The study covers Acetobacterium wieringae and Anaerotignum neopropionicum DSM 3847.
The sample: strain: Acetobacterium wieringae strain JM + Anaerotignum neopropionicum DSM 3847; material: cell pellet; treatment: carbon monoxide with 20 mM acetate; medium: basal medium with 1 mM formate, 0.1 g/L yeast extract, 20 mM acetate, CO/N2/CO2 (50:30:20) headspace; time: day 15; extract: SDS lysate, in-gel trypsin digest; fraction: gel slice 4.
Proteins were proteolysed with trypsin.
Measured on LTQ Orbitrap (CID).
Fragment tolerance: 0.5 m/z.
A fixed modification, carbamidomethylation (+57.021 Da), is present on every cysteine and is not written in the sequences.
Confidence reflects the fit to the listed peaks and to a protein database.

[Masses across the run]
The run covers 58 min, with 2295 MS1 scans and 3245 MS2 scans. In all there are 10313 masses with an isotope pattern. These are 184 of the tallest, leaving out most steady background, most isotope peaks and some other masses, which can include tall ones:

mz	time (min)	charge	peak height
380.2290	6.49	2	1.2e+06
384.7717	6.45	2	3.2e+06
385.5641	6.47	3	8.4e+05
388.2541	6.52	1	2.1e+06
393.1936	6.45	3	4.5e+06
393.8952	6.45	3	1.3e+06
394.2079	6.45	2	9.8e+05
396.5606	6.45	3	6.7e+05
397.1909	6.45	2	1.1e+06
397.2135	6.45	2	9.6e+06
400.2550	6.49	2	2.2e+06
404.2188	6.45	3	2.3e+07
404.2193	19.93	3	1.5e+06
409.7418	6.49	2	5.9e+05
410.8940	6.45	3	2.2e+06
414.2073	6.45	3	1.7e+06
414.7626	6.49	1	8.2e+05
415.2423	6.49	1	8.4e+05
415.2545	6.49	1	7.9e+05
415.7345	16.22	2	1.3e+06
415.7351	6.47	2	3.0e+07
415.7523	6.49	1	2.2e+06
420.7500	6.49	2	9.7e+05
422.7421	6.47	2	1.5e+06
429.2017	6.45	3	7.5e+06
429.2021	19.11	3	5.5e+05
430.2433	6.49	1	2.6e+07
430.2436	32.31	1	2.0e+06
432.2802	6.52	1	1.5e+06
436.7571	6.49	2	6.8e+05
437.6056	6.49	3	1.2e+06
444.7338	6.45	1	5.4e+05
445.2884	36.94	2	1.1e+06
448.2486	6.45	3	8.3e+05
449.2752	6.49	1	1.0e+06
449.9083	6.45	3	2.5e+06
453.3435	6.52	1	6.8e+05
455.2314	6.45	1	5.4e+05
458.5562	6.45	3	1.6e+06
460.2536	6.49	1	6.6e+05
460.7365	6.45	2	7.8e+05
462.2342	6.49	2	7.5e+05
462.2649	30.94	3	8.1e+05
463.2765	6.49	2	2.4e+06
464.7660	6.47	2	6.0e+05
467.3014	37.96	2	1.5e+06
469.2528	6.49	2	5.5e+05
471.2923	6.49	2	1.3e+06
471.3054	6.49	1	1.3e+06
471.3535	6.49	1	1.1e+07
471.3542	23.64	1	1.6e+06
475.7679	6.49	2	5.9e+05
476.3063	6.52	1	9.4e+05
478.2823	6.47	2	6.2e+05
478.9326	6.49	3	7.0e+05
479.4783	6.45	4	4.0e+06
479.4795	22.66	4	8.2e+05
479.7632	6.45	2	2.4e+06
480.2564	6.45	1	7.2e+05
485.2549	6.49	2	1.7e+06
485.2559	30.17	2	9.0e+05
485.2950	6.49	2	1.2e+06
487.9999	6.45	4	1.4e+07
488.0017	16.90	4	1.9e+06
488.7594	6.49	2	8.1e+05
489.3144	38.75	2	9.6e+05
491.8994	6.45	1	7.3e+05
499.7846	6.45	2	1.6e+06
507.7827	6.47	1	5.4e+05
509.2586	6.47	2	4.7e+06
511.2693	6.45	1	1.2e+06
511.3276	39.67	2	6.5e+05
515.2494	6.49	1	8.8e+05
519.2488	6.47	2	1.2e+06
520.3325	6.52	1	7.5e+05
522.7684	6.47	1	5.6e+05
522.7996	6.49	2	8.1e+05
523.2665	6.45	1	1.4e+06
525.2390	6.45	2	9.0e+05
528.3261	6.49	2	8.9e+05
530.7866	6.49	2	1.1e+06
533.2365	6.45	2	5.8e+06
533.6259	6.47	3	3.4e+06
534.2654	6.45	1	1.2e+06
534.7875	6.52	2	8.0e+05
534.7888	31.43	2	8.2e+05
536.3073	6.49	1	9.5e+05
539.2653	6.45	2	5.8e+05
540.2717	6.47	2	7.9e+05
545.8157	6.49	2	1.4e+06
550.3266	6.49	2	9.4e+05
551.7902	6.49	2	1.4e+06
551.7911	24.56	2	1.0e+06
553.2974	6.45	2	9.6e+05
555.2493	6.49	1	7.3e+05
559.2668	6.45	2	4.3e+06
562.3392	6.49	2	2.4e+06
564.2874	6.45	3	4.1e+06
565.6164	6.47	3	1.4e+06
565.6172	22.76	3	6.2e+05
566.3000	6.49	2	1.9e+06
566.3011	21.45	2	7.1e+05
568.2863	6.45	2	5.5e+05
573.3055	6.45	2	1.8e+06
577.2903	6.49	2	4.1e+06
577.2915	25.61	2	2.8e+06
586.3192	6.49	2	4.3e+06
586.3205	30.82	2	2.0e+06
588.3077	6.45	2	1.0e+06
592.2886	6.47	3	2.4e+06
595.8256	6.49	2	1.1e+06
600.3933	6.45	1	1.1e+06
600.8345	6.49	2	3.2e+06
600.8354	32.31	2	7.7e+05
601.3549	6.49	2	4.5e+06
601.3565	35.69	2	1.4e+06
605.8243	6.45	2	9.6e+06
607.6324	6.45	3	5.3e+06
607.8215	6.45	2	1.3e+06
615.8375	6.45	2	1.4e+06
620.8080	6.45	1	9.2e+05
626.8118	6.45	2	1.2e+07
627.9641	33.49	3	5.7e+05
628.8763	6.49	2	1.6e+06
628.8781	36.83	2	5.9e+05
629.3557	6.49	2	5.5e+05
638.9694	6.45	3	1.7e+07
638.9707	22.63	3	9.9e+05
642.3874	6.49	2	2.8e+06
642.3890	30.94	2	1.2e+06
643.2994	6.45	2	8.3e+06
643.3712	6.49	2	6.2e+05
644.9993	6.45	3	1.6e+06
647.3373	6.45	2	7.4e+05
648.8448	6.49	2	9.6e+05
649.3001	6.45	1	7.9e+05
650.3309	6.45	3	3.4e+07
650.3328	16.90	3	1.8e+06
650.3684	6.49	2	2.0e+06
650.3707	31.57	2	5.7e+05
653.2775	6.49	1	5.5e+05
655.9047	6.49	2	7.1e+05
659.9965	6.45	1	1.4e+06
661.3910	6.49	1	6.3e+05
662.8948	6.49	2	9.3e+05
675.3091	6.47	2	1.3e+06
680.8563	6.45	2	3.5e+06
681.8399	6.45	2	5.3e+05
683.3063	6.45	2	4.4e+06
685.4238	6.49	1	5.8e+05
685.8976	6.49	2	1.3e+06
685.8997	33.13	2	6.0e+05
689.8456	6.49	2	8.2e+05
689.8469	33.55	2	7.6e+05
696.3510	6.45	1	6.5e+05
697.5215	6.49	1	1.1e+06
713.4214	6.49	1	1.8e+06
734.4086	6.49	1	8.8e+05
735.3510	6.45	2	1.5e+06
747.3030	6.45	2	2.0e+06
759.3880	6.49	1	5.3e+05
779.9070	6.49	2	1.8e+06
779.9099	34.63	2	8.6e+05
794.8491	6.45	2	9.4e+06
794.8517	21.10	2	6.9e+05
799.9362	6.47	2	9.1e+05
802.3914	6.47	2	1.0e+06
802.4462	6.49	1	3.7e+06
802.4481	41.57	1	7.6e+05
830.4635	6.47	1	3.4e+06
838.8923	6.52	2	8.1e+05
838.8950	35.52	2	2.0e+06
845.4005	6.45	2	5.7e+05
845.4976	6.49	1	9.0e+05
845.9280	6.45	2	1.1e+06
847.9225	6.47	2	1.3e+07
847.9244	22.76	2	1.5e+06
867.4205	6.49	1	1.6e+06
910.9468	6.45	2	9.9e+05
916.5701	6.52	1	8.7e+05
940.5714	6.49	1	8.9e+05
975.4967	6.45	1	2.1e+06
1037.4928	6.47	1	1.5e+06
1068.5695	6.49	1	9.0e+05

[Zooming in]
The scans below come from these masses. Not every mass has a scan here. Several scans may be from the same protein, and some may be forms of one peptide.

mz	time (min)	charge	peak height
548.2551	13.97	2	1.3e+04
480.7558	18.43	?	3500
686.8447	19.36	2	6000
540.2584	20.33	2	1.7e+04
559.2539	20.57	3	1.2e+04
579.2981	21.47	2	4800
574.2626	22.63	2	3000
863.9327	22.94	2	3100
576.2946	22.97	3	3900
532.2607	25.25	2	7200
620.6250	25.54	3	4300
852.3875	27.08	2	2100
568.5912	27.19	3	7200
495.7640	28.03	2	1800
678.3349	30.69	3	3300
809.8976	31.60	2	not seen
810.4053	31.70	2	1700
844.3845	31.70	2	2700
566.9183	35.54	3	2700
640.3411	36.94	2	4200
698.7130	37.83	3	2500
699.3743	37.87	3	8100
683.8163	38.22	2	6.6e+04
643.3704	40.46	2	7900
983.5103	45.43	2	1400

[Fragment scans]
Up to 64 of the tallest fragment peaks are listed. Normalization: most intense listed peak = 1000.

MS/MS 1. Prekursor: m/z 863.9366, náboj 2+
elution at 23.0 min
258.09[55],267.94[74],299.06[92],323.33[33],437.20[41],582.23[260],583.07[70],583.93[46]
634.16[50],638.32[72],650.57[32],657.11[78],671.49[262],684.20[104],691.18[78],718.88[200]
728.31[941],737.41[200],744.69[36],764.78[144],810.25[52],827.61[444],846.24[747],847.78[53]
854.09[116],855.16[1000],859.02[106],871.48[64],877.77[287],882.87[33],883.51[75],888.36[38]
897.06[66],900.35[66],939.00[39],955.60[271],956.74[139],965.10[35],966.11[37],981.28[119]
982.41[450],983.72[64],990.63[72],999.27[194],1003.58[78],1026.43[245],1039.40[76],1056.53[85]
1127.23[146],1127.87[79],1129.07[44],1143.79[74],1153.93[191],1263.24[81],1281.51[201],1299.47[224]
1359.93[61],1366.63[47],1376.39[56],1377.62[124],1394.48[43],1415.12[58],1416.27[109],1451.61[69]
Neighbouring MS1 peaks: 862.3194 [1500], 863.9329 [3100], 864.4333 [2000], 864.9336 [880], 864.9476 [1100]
Interpretation: QAIDGDTAQVGPQIGEK
Certainty: 99%
Competing matches: n/a
Source protein: Electron transfer flavoprotein small subunit (acrB_2, A0A136WBL4, Anaerotignum neopropionicum)
Identified fragments: {"p-H2O(2+)": 855.16, "y7": 728.31, "b10-NH3": 982.41, "y8": 827.61, "y9": 955.60, "y6": 671.49, "b6-H2O": 582.23, "y10": 1026.43, "y13": 1299.47, "b13": 1281.51, "b10": 999.27, "y11": 1127.23, "y15(2+)": 764.78, "y9+i": 956.74, "b14-NH3": 1377.62, "b10-H2O": 981.28, "b7-NH3": 684.20, "b11": 1056.53, "b11-NH3": 1039.40, "b15": 1451.61, "b9": 900.35, "y2-H2O": 258.09, "y8-NH3": 810.25, "a14": 1366.63, "b14": 1394.48}

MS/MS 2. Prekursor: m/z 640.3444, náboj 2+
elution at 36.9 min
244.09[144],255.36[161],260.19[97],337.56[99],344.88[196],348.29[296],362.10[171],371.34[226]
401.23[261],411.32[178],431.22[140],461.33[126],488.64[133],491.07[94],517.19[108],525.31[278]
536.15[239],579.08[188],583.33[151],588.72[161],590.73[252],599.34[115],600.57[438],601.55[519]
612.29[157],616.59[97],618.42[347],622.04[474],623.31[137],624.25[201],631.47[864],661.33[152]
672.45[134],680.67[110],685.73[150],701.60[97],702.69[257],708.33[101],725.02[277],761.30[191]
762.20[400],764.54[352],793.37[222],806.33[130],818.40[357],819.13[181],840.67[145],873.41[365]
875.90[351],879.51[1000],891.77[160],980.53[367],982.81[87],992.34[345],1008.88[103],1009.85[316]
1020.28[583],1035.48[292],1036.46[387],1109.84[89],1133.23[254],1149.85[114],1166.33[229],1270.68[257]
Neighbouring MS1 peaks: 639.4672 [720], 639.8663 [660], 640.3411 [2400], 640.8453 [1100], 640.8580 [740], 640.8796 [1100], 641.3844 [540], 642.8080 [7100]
Interpretation: LGETDYLVELK
Certainty: 99%
Competing matches: n/a
Source protein: DUF4364 family protein (ACWI_21010, A0A1F2PG44, Acetobacterium wieringae)
Identified fragments: {"y7": 879.51, "p-H2O(2+)": 631.47, "b9": 1020.28, "y5": 601.55, "y8": 980.53, "b8-H2O": 873.41, "y6": 764.54, "b4": 401.23, "y3-H2O": 371.34, "b6-H2O": 661.33, "y2": 260.19, "y8(2+)": 491.07, "y9": 1109.84}

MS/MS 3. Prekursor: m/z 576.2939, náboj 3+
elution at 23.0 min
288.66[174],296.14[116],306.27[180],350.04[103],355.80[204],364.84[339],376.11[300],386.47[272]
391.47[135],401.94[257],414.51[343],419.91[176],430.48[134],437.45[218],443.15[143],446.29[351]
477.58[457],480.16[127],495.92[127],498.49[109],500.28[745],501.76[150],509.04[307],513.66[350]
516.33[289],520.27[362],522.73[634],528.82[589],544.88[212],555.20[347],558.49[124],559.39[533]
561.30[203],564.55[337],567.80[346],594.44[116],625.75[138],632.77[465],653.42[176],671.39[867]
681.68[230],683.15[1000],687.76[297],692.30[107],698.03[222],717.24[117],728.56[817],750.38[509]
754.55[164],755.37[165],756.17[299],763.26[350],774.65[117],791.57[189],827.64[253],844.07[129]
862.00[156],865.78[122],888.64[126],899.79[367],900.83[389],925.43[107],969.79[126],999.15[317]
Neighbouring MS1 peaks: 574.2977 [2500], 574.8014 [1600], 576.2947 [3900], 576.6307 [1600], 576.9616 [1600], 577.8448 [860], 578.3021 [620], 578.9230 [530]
Same neutral mass as scan 1, at another charge and at about the same time. Shared peaks include that scan's y6, y7 and y8.
Interpretation: QAIDGDTAQVGPQIGEK
Certainty: 90%
Competing matches: n/a
Source protein: Electron transfer flavoprotein small subunit (acrB_2, A0A136WBL4, Anaerotignum neopropionicum)
Identified fragments: {"y6": 671.39, "y7": 728.56, "b10(2+)": 500.28, "b11(2+)": 528.82, "y4": 446.29, "y10(2+)": 513.66, "y8(2+)": 414.51, "y7(2+)": 364.84, "y11(2+)": 564.55, "y8": 827.64, "b14(2+)": 698.03, "y6-H2O": 653.42, "b3-NH3": 296.14}

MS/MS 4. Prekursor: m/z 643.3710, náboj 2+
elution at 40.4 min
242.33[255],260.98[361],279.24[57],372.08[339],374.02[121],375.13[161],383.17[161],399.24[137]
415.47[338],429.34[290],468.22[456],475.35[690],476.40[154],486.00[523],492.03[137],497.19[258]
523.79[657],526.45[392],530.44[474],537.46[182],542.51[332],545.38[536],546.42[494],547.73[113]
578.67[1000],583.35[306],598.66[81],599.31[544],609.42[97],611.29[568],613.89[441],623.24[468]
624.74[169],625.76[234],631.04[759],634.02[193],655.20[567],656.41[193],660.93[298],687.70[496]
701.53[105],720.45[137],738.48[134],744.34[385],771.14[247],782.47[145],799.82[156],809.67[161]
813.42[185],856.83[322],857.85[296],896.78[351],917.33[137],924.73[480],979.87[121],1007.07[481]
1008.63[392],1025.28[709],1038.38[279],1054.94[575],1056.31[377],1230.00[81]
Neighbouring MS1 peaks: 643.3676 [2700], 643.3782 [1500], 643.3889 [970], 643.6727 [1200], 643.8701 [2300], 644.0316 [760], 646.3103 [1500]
Interpretation: EDAILLTGLVNK
Certainty: 99%
Competing matches: n/a
Source protein: DRTGG domain protein (FXB42_07695, A0A5D0WN94, Acetobacterium wieringae)
Identified fragments: {"y11(2+)": 578.67, "y6": 631.04, "b10": 1025.28, "b6": 655.20, "y9(2+)": 486.00, "y7": 744.34, "y2": 260.98, "y8(2+) or b4": 429.34, "p-H2O(2+)": 634.02, "b8": 813.42}

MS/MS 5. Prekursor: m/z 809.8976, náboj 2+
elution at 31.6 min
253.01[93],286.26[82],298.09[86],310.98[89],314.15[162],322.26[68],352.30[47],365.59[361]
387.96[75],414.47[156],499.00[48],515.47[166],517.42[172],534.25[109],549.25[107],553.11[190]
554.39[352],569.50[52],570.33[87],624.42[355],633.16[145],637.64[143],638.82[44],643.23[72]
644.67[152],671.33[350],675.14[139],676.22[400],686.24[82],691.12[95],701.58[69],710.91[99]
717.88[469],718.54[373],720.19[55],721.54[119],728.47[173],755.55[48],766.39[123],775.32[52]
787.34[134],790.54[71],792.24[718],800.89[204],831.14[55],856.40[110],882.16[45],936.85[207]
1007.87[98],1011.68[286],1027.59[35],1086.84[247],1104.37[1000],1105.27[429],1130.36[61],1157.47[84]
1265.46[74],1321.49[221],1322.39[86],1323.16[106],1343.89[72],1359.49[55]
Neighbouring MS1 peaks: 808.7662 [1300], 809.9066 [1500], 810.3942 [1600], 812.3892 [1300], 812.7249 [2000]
Interpretation: IALGCPAMEGETLEK
Certainty: 95%
Competing matches: n/a
Source protein: Flavodoxin (FXB42_03835, A0A5D0WTS9, Acetobacterium wieringae)
Identified fragments: {"y10": 1104.37, "y13(2+)": 717.88, "y10+i": 1105.27, "y6": 676.22, "y12": 1321.49, "p-H2O(2+)": 800.89, "y7-H2O": 787.34, "b3": 298.09, "y12+i": 1322.39}

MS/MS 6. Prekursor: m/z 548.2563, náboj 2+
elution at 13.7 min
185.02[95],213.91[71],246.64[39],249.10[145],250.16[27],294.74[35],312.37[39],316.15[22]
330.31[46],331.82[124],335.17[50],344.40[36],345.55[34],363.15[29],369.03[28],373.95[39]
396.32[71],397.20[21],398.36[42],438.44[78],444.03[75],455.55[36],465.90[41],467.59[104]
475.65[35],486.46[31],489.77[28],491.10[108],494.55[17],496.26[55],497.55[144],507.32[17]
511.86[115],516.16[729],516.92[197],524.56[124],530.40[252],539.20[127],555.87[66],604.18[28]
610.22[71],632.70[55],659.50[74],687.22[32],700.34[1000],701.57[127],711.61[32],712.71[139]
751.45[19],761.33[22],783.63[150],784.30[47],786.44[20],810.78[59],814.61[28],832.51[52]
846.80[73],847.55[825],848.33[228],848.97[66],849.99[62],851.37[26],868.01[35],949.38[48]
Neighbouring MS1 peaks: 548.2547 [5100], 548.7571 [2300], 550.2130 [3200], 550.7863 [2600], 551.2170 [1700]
Interpretation: TM(+15.99)M(+15.99)PEEVVK
Certainty: 98%
Competing matches: n/a
Source protein: Glyoxalase (LNN31_17695, A0ABY6HDL3, Acetobacterium wieringae)
Identified fragments: {"y6": 700.34, "y7": 847.55, "b2": 249.10, "p-H2O(2+)": 539.20, "b3": 396.32, "b7-H2O": 832.51, "b8": 949.38, "b5-H2O": 604.18, "b3+i": 397.20, "b6": 751.45}

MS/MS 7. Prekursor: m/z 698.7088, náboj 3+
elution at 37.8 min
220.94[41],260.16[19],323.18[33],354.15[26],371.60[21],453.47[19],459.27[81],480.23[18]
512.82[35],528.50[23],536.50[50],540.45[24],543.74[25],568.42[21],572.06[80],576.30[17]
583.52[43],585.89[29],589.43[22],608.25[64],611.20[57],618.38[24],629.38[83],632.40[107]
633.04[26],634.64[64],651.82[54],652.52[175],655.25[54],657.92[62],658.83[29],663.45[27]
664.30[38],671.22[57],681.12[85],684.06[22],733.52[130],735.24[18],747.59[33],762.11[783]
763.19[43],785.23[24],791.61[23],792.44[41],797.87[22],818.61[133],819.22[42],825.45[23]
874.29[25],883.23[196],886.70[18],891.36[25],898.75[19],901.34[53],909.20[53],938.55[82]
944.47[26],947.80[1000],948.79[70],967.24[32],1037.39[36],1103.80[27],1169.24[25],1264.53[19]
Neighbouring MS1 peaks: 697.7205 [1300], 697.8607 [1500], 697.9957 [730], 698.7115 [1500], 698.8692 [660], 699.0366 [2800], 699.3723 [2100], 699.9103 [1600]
Interpretation: SIEEIGYYDPTKEPIVLK
Certainty: 98%
Competing matches: n/a
Source protein: Small ribosomal subunit protein bS16 (rpsP, A0A136WEW1, Anaerotignum neopropionicum)
Identified fragments: {"y16(2+)": 947.80, "y13(2+)": 762.11, "y15(2+)": 883.23, "y14(2+)": 818.61, "y12(2+)": 733.52, "y16(3+)": 632.40, "b6": 629.38, "y16-H2O(2+) or b8-NH3": 938.55, "b4": 459.27, "b5": 572.06, "y11(2+)": 651.82, "b7": 792.44, "y9(2+)": 512.82, "y2": 260.16}

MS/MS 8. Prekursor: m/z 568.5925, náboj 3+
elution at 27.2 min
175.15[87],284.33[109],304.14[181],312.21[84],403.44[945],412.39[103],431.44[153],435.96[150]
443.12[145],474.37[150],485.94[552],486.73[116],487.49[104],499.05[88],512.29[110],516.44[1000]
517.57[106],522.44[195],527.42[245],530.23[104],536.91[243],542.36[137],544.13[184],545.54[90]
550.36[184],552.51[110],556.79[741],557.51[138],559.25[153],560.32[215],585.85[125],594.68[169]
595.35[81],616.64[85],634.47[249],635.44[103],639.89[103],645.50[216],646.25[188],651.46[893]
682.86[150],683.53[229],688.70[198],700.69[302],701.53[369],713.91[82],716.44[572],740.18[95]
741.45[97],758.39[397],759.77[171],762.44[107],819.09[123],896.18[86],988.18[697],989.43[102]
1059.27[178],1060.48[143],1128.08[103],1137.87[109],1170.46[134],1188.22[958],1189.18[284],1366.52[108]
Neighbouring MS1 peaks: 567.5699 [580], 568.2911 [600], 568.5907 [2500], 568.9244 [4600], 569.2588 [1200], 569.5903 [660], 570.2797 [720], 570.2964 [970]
Interpretation: FYDQGM(+15.99)TEAEIVER
Certainty: 99%
Competing matches: n/a
Source protein: Glyoxalase (LNN31_17695, A0ABY6HDL3, Acetobacterium wieringae)
Identified fragments: {"y4": 516.44, "y3": 403.44, "b11(2+)": 651.46, "b8": 988.18, "y6": 716.44, "b8-H2O(2+)": 485.94, "b6": 758.39, "b12(2+)": 700.69, "y5": 645.50, "y2": 304.14, "b9": 1059.27, "b10(2+)": 594.68, "b10-H2O": 1170.46, "b10-H2O(2+)": 585.85, "y4+i": 517.57, "b9(2+)": 530.23, "y11(2+)": 639.89, "y1": 175.15}

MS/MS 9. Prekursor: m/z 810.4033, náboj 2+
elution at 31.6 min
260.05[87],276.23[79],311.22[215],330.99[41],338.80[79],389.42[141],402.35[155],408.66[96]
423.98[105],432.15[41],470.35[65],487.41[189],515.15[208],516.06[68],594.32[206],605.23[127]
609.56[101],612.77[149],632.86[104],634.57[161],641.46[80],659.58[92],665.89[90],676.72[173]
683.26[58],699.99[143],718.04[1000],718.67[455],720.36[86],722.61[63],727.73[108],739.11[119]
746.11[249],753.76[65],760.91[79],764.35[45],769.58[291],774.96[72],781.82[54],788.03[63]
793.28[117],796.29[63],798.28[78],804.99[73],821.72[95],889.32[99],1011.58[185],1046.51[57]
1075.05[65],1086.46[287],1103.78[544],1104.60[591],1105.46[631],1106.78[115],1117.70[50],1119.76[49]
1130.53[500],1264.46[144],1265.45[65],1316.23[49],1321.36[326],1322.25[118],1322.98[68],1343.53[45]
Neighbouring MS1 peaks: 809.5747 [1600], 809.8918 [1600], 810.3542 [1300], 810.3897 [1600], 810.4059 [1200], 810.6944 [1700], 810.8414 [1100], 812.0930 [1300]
Interpretation: IALGCPAMEGETLEK picked at isotope +1
Certainty: 99%
Competing matches: n/a
Source protein: Flavodoxin (FXB42_03835, A0A5D0WTS9, Acetobacterium wieringae)
Identified fragments: {"y13(2+)": 718.04, "y10": 1104.60, "y12": 1321.36, "b5": 515.15, "b6-H2O": 594.32, "a5": 487.41, "y11": 1264.46, "y3": 389.42, "y12+i": 1322.25, "y11(2+)": 632.86, "y2": 276.23, "b5+i": 516.06, "y11+i": 1265.45, "y14(2+)": 753.76, "b8-H2O": 796.29, "b7": 683.26, "b13": 1343.53}

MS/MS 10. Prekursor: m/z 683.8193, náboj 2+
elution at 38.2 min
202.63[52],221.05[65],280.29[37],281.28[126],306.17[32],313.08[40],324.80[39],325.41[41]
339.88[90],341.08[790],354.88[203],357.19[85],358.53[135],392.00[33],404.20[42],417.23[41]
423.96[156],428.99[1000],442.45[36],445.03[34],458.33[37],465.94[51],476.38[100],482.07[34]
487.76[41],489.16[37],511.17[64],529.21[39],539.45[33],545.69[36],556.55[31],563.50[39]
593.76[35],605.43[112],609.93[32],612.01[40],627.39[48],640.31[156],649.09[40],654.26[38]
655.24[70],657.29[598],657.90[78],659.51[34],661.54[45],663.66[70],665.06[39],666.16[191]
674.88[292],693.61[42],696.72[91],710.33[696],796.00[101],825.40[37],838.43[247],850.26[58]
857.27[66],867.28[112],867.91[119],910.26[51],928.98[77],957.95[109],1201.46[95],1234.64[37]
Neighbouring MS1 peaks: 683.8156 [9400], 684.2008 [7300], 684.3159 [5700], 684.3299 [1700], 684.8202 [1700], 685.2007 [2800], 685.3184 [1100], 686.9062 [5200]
Interpretation: VNDEAQPIGNYF
Certainty: 80%
Competing matches: n/a
Source protein: Murein hydrolase activator EnvC (envC_1, A0A1F2PFL5, Acetobacterium wieringae), if the peptide is right
Identified fragments: {"y6": 710.33, "b6": 657.29, "p-H2O(2+)": 674.88, "y7": 838.43, "b6-NH3": 640.31, "b8": 867.28, "b11": 1201.46, "b5-H2O": 511.17, "b8-NH3": 850.26, "b5": 529.21, "b4": 458.33}

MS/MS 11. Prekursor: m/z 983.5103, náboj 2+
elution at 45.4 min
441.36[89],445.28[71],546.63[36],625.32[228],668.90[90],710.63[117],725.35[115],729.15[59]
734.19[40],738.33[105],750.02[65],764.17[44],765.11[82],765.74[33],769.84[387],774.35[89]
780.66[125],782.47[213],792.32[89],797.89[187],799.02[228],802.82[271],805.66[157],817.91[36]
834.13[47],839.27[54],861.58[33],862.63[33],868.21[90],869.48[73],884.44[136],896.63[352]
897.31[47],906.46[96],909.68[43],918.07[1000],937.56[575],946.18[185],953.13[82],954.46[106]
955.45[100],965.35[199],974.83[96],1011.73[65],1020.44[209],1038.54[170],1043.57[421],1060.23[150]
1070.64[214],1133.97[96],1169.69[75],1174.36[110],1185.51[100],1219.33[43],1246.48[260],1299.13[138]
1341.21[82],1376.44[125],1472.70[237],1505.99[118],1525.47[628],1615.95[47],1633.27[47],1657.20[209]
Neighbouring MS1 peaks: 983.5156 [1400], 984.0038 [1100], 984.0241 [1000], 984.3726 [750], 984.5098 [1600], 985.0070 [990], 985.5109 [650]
Interpretation: SIEEIGYYDPTKEPIVL
Certainty: 99%
Competing matches: n/a
Source protein: Small ribosomal subunit protein bS16 (rpsP, A0A136WEW1, Anaerotignum neopropionicum)
Identified fragments: {"b16(2+)": 918.07, "b13": 1525.47, "b8-H2O": 937.56, "y8": 896.63, "b9": 1070.64, "y7-NH3": 782.47, "y10": 1174.36, "b7-H2O": 774.35, "y4": 441.36, "b7": 792.32, "y9": 1011.73, "a7": 764.17}

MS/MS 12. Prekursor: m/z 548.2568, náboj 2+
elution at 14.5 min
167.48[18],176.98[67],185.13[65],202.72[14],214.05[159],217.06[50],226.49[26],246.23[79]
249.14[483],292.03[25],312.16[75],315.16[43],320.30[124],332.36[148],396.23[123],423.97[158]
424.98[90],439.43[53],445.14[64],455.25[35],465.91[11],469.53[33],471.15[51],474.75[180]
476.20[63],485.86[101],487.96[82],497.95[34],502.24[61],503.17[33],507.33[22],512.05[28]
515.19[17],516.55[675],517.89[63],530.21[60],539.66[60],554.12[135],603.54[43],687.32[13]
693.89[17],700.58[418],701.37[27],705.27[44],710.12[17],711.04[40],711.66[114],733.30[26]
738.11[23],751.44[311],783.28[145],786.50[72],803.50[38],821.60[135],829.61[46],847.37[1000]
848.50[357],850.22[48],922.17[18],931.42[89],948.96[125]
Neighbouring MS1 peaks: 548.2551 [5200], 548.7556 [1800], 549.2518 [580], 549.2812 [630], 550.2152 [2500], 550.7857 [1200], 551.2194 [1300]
Same precursor as scan 6. Shared peaks include that scan's b2, b3, b6, y6 and y7.
Interpretation: TM(+15.99)M(+15.99)PEEVVK
Certainty: 99%
Competing matches: n/a
Source protein: Glyoxalase (LNN31_17695, A0ABY6HDL3, Acetobacterium wieringae)
Identified fragments: {"y7": 847.37, "b2": 249.14, "y6": 700.58, "y7+i": 848.50, "b6": 751.44, "b3": 396.23, "b8-H2O": 931.42, "y2": 246.23, "b7": 850.22, "y7-H2O": 829.61, "y5": 603.54, "y8(2+)": 497.95, "b6-H2O": 733.30}

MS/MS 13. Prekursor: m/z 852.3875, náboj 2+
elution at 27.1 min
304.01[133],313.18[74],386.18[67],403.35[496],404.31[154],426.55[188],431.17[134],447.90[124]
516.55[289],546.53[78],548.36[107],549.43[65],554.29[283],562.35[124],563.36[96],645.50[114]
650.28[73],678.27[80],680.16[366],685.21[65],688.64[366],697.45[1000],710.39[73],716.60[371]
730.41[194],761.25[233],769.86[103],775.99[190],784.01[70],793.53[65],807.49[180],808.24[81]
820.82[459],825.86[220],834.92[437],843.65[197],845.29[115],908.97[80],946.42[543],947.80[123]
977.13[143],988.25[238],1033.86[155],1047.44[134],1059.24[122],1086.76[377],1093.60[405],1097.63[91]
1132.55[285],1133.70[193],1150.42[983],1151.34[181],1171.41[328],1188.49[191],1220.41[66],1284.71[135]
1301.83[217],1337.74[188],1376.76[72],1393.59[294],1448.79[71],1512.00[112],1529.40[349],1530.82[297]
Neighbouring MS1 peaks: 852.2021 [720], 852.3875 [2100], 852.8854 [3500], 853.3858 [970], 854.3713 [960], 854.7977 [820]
Same neutral mass as scan 8, in a different charge state and at about the same time. The peaks in common include scan 8's b8, b9, y2, y3, y4, y5 and y6.
Interpretation: FYDQGM(+15.99)TEAEIVER
Certainty: 99%
Competing matches: n/a
Source protein: Glyoxalase (LNN31_17695, A0ABY6HDL3, Acetobacterium wieringae)
Identified fragments: {"y12(2+)": 697.45, "y10": 1150.42, "y8": 946.42, "y3": 403.35, "y9": 1093.60, "y6": 716.60, "b10-NH3": 1171.41, "y12": 1393.59, "y4": 516.55, "y10-H2O": 1132.55, "b4": 554.29, "b8": 988.25, "b11": 1301.83, "p-H2O(2+)": 843.65, "a6": 730.41, "y10-H2O+i": 1133.70, "b10": 1188.49, "y10+i": 1151.34, "y3+i": 404.31, "b11-NH3": 1284.71, "y2": 304.01, "b9": 1059.24, "y7": 845.29, "y5": 645.50, "y12-NH3": 1376.76, "y3-NH3": 386.18}

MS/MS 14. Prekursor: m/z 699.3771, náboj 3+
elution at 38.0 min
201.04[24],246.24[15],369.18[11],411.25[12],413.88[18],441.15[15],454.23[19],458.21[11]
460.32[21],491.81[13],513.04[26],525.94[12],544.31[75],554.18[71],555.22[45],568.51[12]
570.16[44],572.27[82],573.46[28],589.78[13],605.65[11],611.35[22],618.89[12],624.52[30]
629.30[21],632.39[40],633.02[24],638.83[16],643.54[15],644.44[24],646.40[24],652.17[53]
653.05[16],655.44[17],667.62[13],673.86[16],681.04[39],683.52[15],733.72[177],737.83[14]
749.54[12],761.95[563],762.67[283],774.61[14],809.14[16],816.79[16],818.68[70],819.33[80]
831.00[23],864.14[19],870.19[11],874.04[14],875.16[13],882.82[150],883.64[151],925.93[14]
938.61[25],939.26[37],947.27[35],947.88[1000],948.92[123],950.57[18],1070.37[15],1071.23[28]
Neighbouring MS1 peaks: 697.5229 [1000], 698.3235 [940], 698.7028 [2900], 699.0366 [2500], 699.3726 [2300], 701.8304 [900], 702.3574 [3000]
Interpretation: SIEEIGYYDPTKEPIVLK picked at isotope +2
Certainty: 99%
Competing matches: n/a
Source protein: Small ribosomal subunit protein bS16 (rpsP, A0A136WEW1, Anaerotignum neopropionicum)
Identified fragments: {"y16(2+)": 947.88, "y13(2+)": 761.95, "y12(2+)": 733.72, "y15(2+)": 882.82, "b5": 572.27, "a5": 544.31, "y14(2+)": 818.68, "y11(2+)": 652.17, "b5+i": 573.46, "y9(2+)": 513.04, "b2": 201.04, "b6-H2O": 611.35, "b6": 629.30}

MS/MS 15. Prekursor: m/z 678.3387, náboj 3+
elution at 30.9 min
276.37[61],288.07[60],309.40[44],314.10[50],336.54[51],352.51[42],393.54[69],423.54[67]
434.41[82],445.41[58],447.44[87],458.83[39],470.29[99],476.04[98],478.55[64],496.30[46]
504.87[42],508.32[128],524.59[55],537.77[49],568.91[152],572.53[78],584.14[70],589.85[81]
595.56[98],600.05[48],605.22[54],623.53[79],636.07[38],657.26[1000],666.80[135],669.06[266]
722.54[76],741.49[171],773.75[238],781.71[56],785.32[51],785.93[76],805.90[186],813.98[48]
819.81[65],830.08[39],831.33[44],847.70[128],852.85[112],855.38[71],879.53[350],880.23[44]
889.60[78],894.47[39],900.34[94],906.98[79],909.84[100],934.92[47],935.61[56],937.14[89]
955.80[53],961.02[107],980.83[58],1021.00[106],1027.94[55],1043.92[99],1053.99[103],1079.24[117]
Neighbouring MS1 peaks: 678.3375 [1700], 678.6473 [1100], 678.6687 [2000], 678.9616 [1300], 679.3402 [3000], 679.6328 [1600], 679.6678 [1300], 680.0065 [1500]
Interpretation: M(+15.99)KFEAPM(+15.99)LVVNDINHSR
Certainty: 85%
Competing matches: n/a
Source protein: Glyoxalase (LNN31_17695, A0ABY6HDL3, Acetobacterium wieringae)
Identified fragments: {"y11(2+)": 657.26, "y15(2+)": 879.53, "y14(2+)": 805.90, "y6": 741.49, "b7(2+)": 434.41, "b10(2+)": 589.85, "b5": 623.53, "y7": 855.38, "y10(2+)": 584.14, "b2": 276.37, "y4-NH3": 496.30}

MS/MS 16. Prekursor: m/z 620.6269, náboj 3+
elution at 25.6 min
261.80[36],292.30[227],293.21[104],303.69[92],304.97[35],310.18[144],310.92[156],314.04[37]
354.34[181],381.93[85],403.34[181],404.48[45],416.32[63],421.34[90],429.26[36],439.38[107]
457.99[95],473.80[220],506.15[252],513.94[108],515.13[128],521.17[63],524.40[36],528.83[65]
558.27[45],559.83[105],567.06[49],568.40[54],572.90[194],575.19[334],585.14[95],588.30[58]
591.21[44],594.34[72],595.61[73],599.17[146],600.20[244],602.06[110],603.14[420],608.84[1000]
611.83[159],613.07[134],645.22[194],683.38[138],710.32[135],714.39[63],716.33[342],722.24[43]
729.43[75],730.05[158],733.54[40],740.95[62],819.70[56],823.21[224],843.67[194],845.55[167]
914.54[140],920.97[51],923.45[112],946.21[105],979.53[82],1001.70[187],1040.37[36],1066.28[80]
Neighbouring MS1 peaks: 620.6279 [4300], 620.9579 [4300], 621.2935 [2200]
Against scan 13, the neutral mass is about 156.10 Da heavier. Recurring here: scan 13's y3, y5, y6 and y7. Shifted by that mass: that scan's b4 to 710.32 (b5 here).
Interpretation: RFYDQGM(+15.99)TEAEIVER
Certainty: 85%
Competing matches: n/a
Source protein: Glyoxalase (LNN31_17695, A0ABY6HDL3, Acetobacterium wieringae)
Identified fragments: {"y6": 716.33, "y8(2+)": 473.80, "y5": 645.22, "b14(2+) or y14-H2O(2+)": 843.67, "b9(2+)": 572.90, "y3": 403.34, "y7": 845.55, "b7": 914.54, "b5": 710.32, "a3": 439.38, "b7(2+)": 457.99, "b12(2+)": 729.43, "y3+i": 404.48}

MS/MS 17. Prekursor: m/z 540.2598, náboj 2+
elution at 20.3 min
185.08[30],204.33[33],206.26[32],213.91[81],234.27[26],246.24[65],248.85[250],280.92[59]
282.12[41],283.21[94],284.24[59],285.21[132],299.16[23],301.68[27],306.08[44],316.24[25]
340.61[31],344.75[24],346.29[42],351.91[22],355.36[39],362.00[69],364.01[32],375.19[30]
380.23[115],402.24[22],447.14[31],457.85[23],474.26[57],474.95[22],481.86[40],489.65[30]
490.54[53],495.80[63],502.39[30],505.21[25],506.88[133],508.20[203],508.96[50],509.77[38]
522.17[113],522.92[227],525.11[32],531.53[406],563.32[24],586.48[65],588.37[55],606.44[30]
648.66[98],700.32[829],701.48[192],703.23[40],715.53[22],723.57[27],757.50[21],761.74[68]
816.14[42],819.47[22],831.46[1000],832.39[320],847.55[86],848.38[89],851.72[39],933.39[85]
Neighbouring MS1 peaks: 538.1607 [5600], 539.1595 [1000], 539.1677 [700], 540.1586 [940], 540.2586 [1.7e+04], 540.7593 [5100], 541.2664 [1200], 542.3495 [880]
Compared with scan 6, the neutral mass is about 15.99 Da lighter. Shared peaks include scan 6's b2 and y6. Shifted by that mass: that scan's b3 to 380.23, b8 to 933.39, y7 to 831.46.
Interpretation: TM(+15.99)MPEEVVK
Certainty: 95%
Competing matches: n/a
Source protein: Glyoxalase (LNN31_17695, A0ABY6HDL3, Acetobacterium wieringae)
Identified fragments: {"y7": 831.46, "y6": 700.32, "p-H2O(2+)": 531.53, "y7+i": 832.39, "b2": 248.85, "y6+i": 701.48, "b3": 380.23, "b8": 933.39, "b3-H2O": 362.00, "y2": 246.24, "y4": 474.26, "b5-H2O": 588.37}

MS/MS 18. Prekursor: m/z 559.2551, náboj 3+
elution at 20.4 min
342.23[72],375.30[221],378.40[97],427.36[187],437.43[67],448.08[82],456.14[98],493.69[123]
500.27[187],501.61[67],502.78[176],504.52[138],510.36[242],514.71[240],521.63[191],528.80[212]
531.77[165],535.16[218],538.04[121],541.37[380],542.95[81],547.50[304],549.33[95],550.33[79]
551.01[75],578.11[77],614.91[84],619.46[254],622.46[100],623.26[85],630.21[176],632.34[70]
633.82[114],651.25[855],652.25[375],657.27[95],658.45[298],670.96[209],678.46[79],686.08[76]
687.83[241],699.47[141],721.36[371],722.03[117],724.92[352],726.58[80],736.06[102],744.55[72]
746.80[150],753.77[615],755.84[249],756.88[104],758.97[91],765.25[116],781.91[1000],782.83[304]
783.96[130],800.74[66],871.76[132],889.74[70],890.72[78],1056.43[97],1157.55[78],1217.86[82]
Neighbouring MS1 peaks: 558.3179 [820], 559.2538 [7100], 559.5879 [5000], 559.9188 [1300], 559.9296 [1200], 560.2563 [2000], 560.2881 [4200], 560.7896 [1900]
Interpretation: IGGM(+15.99)GSTGSSTANHVHF
Certainty: 99%
Competing matches: n/a
Source protein: Murein hydrolase activator EnvC (envC_1, A0A1F2PFL5, Acetobacterium wieringae)
Identified fragments: {"y16(2+)": 781.91, "y13(2+)": 651.25, "y15(2+)": 753.77, "y14(2+)": 724.92, "b16(2+)": 755.84, "b4": 375.30, "y10(2+)": 528.80, "y9(2+)": 500.27, "y15(3+)": 502.78, "b16-H2O(2+)": 746.80, "b16(3+)": 504.52, "y10": 1056.43, "b15-H2O(2+)": 678.46, "y11": 1157.55, "y15-H2O(2+)": 744.55}

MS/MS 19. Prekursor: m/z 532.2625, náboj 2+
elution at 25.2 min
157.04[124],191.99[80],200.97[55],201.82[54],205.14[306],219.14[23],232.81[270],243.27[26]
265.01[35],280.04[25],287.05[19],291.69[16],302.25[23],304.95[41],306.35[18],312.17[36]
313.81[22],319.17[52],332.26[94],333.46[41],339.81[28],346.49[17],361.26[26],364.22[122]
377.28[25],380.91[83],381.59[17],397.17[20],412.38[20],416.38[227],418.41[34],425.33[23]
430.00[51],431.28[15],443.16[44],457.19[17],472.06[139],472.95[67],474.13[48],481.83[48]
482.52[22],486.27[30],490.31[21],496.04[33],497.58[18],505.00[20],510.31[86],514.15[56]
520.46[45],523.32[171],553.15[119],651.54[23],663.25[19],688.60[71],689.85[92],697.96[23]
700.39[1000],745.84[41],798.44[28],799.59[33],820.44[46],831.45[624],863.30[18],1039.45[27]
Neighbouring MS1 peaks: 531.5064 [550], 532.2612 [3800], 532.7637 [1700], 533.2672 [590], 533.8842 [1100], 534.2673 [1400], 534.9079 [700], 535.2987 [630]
Relative to scan 17, this peptide measures about 15.99 Da lighter. The peaks in common include that scan's y6 and y7. Shifted by that mass: scan 17's b2 to 232.81, b3 to 364.22.
Interpretation: TMMPEEVVK
Certainty: 98%
Competing matches: n/a
Source protein: Glyoxalase (LNN31_17695, A0ABY6HDL3, Acetobacterium wieringae)
Identified fragments: {"y6": 700.39, "y7": 831.45, "a2": 205.14, "b2": 232.81, "y7(2+)": 416.38, "p-H2O(2+)": 523.32, "b3": 364.22, "y8(2+)": 481.83, "b4-H2O": 443.16, "y5(2+)": 302.25}

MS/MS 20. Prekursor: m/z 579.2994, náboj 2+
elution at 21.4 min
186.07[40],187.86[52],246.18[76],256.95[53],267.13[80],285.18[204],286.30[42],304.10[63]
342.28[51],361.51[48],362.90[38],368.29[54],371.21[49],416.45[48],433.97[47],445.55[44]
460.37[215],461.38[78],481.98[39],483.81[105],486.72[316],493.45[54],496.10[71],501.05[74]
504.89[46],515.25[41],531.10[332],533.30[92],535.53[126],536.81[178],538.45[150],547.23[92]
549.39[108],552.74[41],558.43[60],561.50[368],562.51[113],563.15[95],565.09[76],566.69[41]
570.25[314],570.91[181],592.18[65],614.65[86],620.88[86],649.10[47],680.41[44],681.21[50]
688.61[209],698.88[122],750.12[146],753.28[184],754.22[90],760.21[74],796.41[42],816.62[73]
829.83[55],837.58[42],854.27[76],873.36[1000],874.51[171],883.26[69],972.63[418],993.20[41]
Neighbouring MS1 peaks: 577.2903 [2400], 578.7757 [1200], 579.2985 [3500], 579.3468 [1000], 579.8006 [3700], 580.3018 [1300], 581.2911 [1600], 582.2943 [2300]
Interpretation: NAVGQLDGVER
Certainty: 95%
Competing matches: n/a
Source protein: Heavy-metal-associated domain-containing protein (FXB42_00865, A0A5D0WW56, Acetobacterium wieringae)
Identified fragments: {"y8": 873.36, "y9": 972.63, "y9(2+)": 486.72, "p-H2O(2+)": 570.25, "y4": 460.37, "y6": 688.61, "b3": 285.18, "y8+i": 874.51, "b3-H2O": 267.13, "y4+i": 461.38, "y7": 816.62, "y2": 304.10, "y5-NH3": 558.43, "b4": 342.28, "b7-H2O": 680.41, "b9-NH3": 837.58, "b2": 186.07}

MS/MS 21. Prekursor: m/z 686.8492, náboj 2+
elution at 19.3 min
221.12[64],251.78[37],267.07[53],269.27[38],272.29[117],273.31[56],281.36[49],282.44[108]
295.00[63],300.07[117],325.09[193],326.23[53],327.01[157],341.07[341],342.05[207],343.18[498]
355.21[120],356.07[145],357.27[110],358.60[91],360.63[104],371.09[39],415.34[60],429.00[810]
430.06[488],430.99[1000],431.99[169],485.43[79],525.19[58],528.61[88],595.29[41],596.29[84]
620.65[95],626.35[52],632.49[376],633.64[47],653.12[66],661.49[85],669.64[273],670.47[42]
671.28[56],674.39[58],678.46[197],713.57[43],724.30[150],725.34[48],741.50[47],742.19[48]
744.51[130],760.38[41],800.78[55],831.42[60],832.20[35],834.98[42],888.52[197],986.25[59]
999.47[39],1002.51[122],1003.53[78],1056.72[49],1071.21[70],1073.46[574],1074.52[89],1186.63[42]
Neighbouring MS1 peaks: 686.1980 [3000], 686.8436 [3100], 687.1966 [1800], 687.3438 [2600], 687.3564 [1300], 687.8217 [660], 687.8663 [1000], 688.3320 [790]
Interpretation: WIANGAQPSETAK
Certainty: 98%
Competing matches: n/a
Source protein: Small ribosomal subunit protein bS16 (rpsP, A0A136WEW1, Anaerotignum neopropionicum)
Identified fragments: {"y11": 1073.46, "a3": 343.18, "y6": 632.49, "y9": 888.52, "b7-NH3": 724.30, "y10": 1002.51, "a2": 272.29, "b2": 300.07, "y11+i": 1074.52, "b6-NH3": 596.29, "b4": 485.43, "y10+i": 1003.53, "y8": 831.42, "b5-NH3": 525.19, "b7-NH3+i": 725.34, "b7": 741.50, "y6+i": 633.64, "y12": 1186.63, "b6-H2O": 595.29, "y7": 760.38, "b3": 371.09}

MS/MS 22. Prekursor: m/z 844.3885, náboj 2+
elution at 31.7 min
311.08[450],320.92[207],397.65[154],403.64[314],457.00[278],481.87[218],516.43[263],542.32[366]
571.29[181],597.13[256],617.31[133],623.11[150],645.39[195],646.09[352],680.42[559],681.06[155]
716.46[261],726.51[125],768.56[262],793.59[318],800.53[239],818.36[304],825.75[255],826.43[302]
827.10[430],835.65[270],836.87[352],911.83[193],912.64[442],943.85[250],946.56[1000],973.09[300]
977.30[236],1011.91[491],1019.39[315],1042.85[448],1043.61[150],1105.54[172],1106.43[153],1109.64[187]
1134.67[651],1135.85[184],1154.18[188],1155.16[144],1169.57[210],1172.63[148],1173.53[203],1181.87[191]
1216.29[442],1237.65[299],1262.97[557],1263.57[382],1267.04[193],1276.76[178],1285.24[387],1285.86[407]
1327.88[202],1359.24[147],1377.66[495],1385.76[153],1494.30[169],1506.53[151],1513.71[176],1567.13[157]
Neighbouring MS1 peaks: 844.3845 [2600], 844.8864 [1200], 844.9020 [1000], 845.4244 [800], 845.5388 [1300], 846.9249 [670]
Against scan 8, the neutral mass is about 15.99 Da lighter. Shared peaks include that scan's y4, y5 and y6.
Interpretation: FYDQGMTEAEIVER
Certainty: 99%
Competing matches: n/a
Source protein: Glyoxalase (LNN31_17695, A0ABY6HDL3, Acetobacterium wieringae)
Identified fragments: {"y8": 946.56, "y10": 1134.67, "y11": 1262.97, "y12": 1377.66, "b2": 311.08, "b11": 1285.86, "p-H2O(2+)": 835.65, "y4": 516.43, "y6": 716.46, "y5": 645.39, "y10+i": 1135.85, "b13": 1513.71, "b10": 1172.63}

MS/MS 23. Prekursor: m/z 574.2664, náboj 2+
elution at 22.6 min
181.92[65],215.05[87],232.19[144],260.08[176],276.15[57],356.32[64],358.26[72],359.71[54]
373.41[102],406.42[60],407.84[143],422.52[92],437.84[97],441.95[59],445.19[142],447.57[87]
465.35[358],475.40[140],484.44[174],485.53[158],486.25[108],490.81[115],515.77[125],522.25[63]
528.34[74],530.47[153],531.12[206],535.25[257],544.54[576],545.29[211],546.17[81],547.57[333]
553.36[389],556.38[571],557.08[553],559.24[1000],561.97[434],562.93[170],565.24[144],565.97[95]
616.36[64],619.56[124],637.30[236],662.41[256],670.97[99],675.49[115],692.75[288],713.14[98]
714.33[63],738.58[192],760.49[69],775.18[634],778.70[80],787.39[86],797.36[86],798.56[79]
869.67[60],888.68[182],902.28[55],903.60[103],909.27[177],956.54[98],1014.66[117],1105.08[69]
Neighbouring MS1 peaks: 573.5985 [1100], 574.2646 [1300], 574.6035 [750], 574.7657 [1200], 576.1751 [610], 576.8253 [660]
Interpretation: CVIIDHGNGY
Certainty: 99%
Competing matches: n/a
Source protein: Murein hydrolase activator EnvC (envC_1, A0A1F2PFL5, Acetobacterium wieringae)
Identified fragments: {"y7": 775.18, "y5": 547.57, "y6": 662.41, "b6": 738.58, "y8": 888.68, "b2": 260.08, "p-H2O(2+)": 565.24, "a2": 232.19, "y8(2+)": 445.19, "b4": 486.25, "b3": 373.41, "b3-NH3": 356.32}

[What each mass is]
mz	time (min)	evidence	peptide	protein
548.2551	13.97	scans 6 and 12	TM(+15.99)M(+15.99)PEEVVK	Glyoxalase (A0ABY6HDL3)
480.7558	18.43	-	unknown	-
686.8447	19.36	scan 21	WIANGAQPSETAK	rpsP
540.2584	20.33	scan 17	TM(+15.99)MPEEVVK	Glyoxalase (A0ABY6HDL3)
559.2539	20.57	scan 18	IGGM(+15.99)GSTGSSTANHVHF	Murein hydrolase activator EnvC (A0A1F2PFL5)
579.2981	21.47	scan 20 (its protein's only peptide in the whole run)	NAVGQLDGVER	Heavy-metal-associated domain-containing protein (A0A5D0WW56) (rests on one peptide)
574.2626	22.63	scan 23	CVIIDHGNGY	Murein hydrolase activator EnvC (A0A1F2PFL5)
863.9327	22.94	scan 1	QAIDGDTAQVGPQIGEK	Electron transfer flavoprotein small subunit (A0A136WBL4)
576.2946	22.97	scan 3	QAIDGDTAQVGPQIGEK	Electron transfer flavoprotein small subunit (A0A136WBL4)
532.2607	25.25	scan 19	TMMPEEVVK	Glyoxalase (A0ABY6HDL3)
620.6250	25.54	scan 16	RFYDQGM(+15.99)TEAEIVER	Glyoxalase (A0ABY6HDL3)
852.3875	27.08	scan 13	FYDQGM(+15.99)TEAEIVER	Glyoxalase (A0ABY6HDL3)
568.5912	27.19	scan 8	FYDQGM(+15.99)TEAEIVER	Glyoxalase (A0ABY6HDL3)
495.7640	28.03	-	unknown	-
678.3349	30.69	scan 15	M(+15.99)KFEAPM(+15.99)LVVNDINHSR	Glyoxalase (A0ABY6HDL3)
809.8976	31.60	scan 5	IALGCPAMEGETLEK	Flavodoxin (A0A5D0WTS9)
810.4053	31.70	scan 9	IALGCPAMEGETLEK picked at isotope +1	Flavodoxin (A0A5D0WTS9)
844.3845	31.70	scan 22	FYDQGMTEAEIVER	Glyoxalase (A0ABY6HDL3)
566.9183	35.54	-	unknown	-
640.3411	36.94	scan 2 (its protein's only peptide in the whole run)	LGETDYLVELK	DUF4364 family protein (A0A1F2PG44) (rests on one peptide)
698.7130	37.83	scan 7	SIEEIGYYDPTKEPIVLK	rpsP
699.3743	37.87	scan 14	SIEEIGYYDPTKEPIVLK picked at isotope +2	rpsP
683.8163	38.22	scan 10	VNDEAQPIGNYF (uncertain)	Murein hydrolase activator EnvC (A0A1F2PFL5), if the peptide is right
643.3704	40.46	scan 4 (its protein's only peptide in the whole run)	EDAILLTGLVNK	DRTGG domain protein (A0A5D0WN94) (rests on one peptide)
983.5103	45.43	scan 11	SIEEIGYYDPTKEPIVL	rpsP

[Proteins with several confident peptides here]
- Scans 6, 8, 12, 13, 15, 16, 17, 19 and 22: 4 peptides of Glyoxalase (LNN31_17695, A0ABY6HDL3, Acetobacterium wieringae). These scans cover residues 1-17 and 128-151 of its 155 residues.
- Scans 7, 11, 14 and 21: 3 peptides of Small ribosomal subunit protein bS16 (rpsP, A0A136WEW1, Anaerotignum neopropionicum). These scans cover residues 33-50 and 59-71 of its 82 residues.
- Scans 18 and 23: 2 peptides of Murein hydrolase activator EnvC (envC_1, A0A1F2PFL5, Acetobacterium wieringae). These scans cover residues 376-385 and 409-425 of its 448 residues. Scan 10 may belong here too.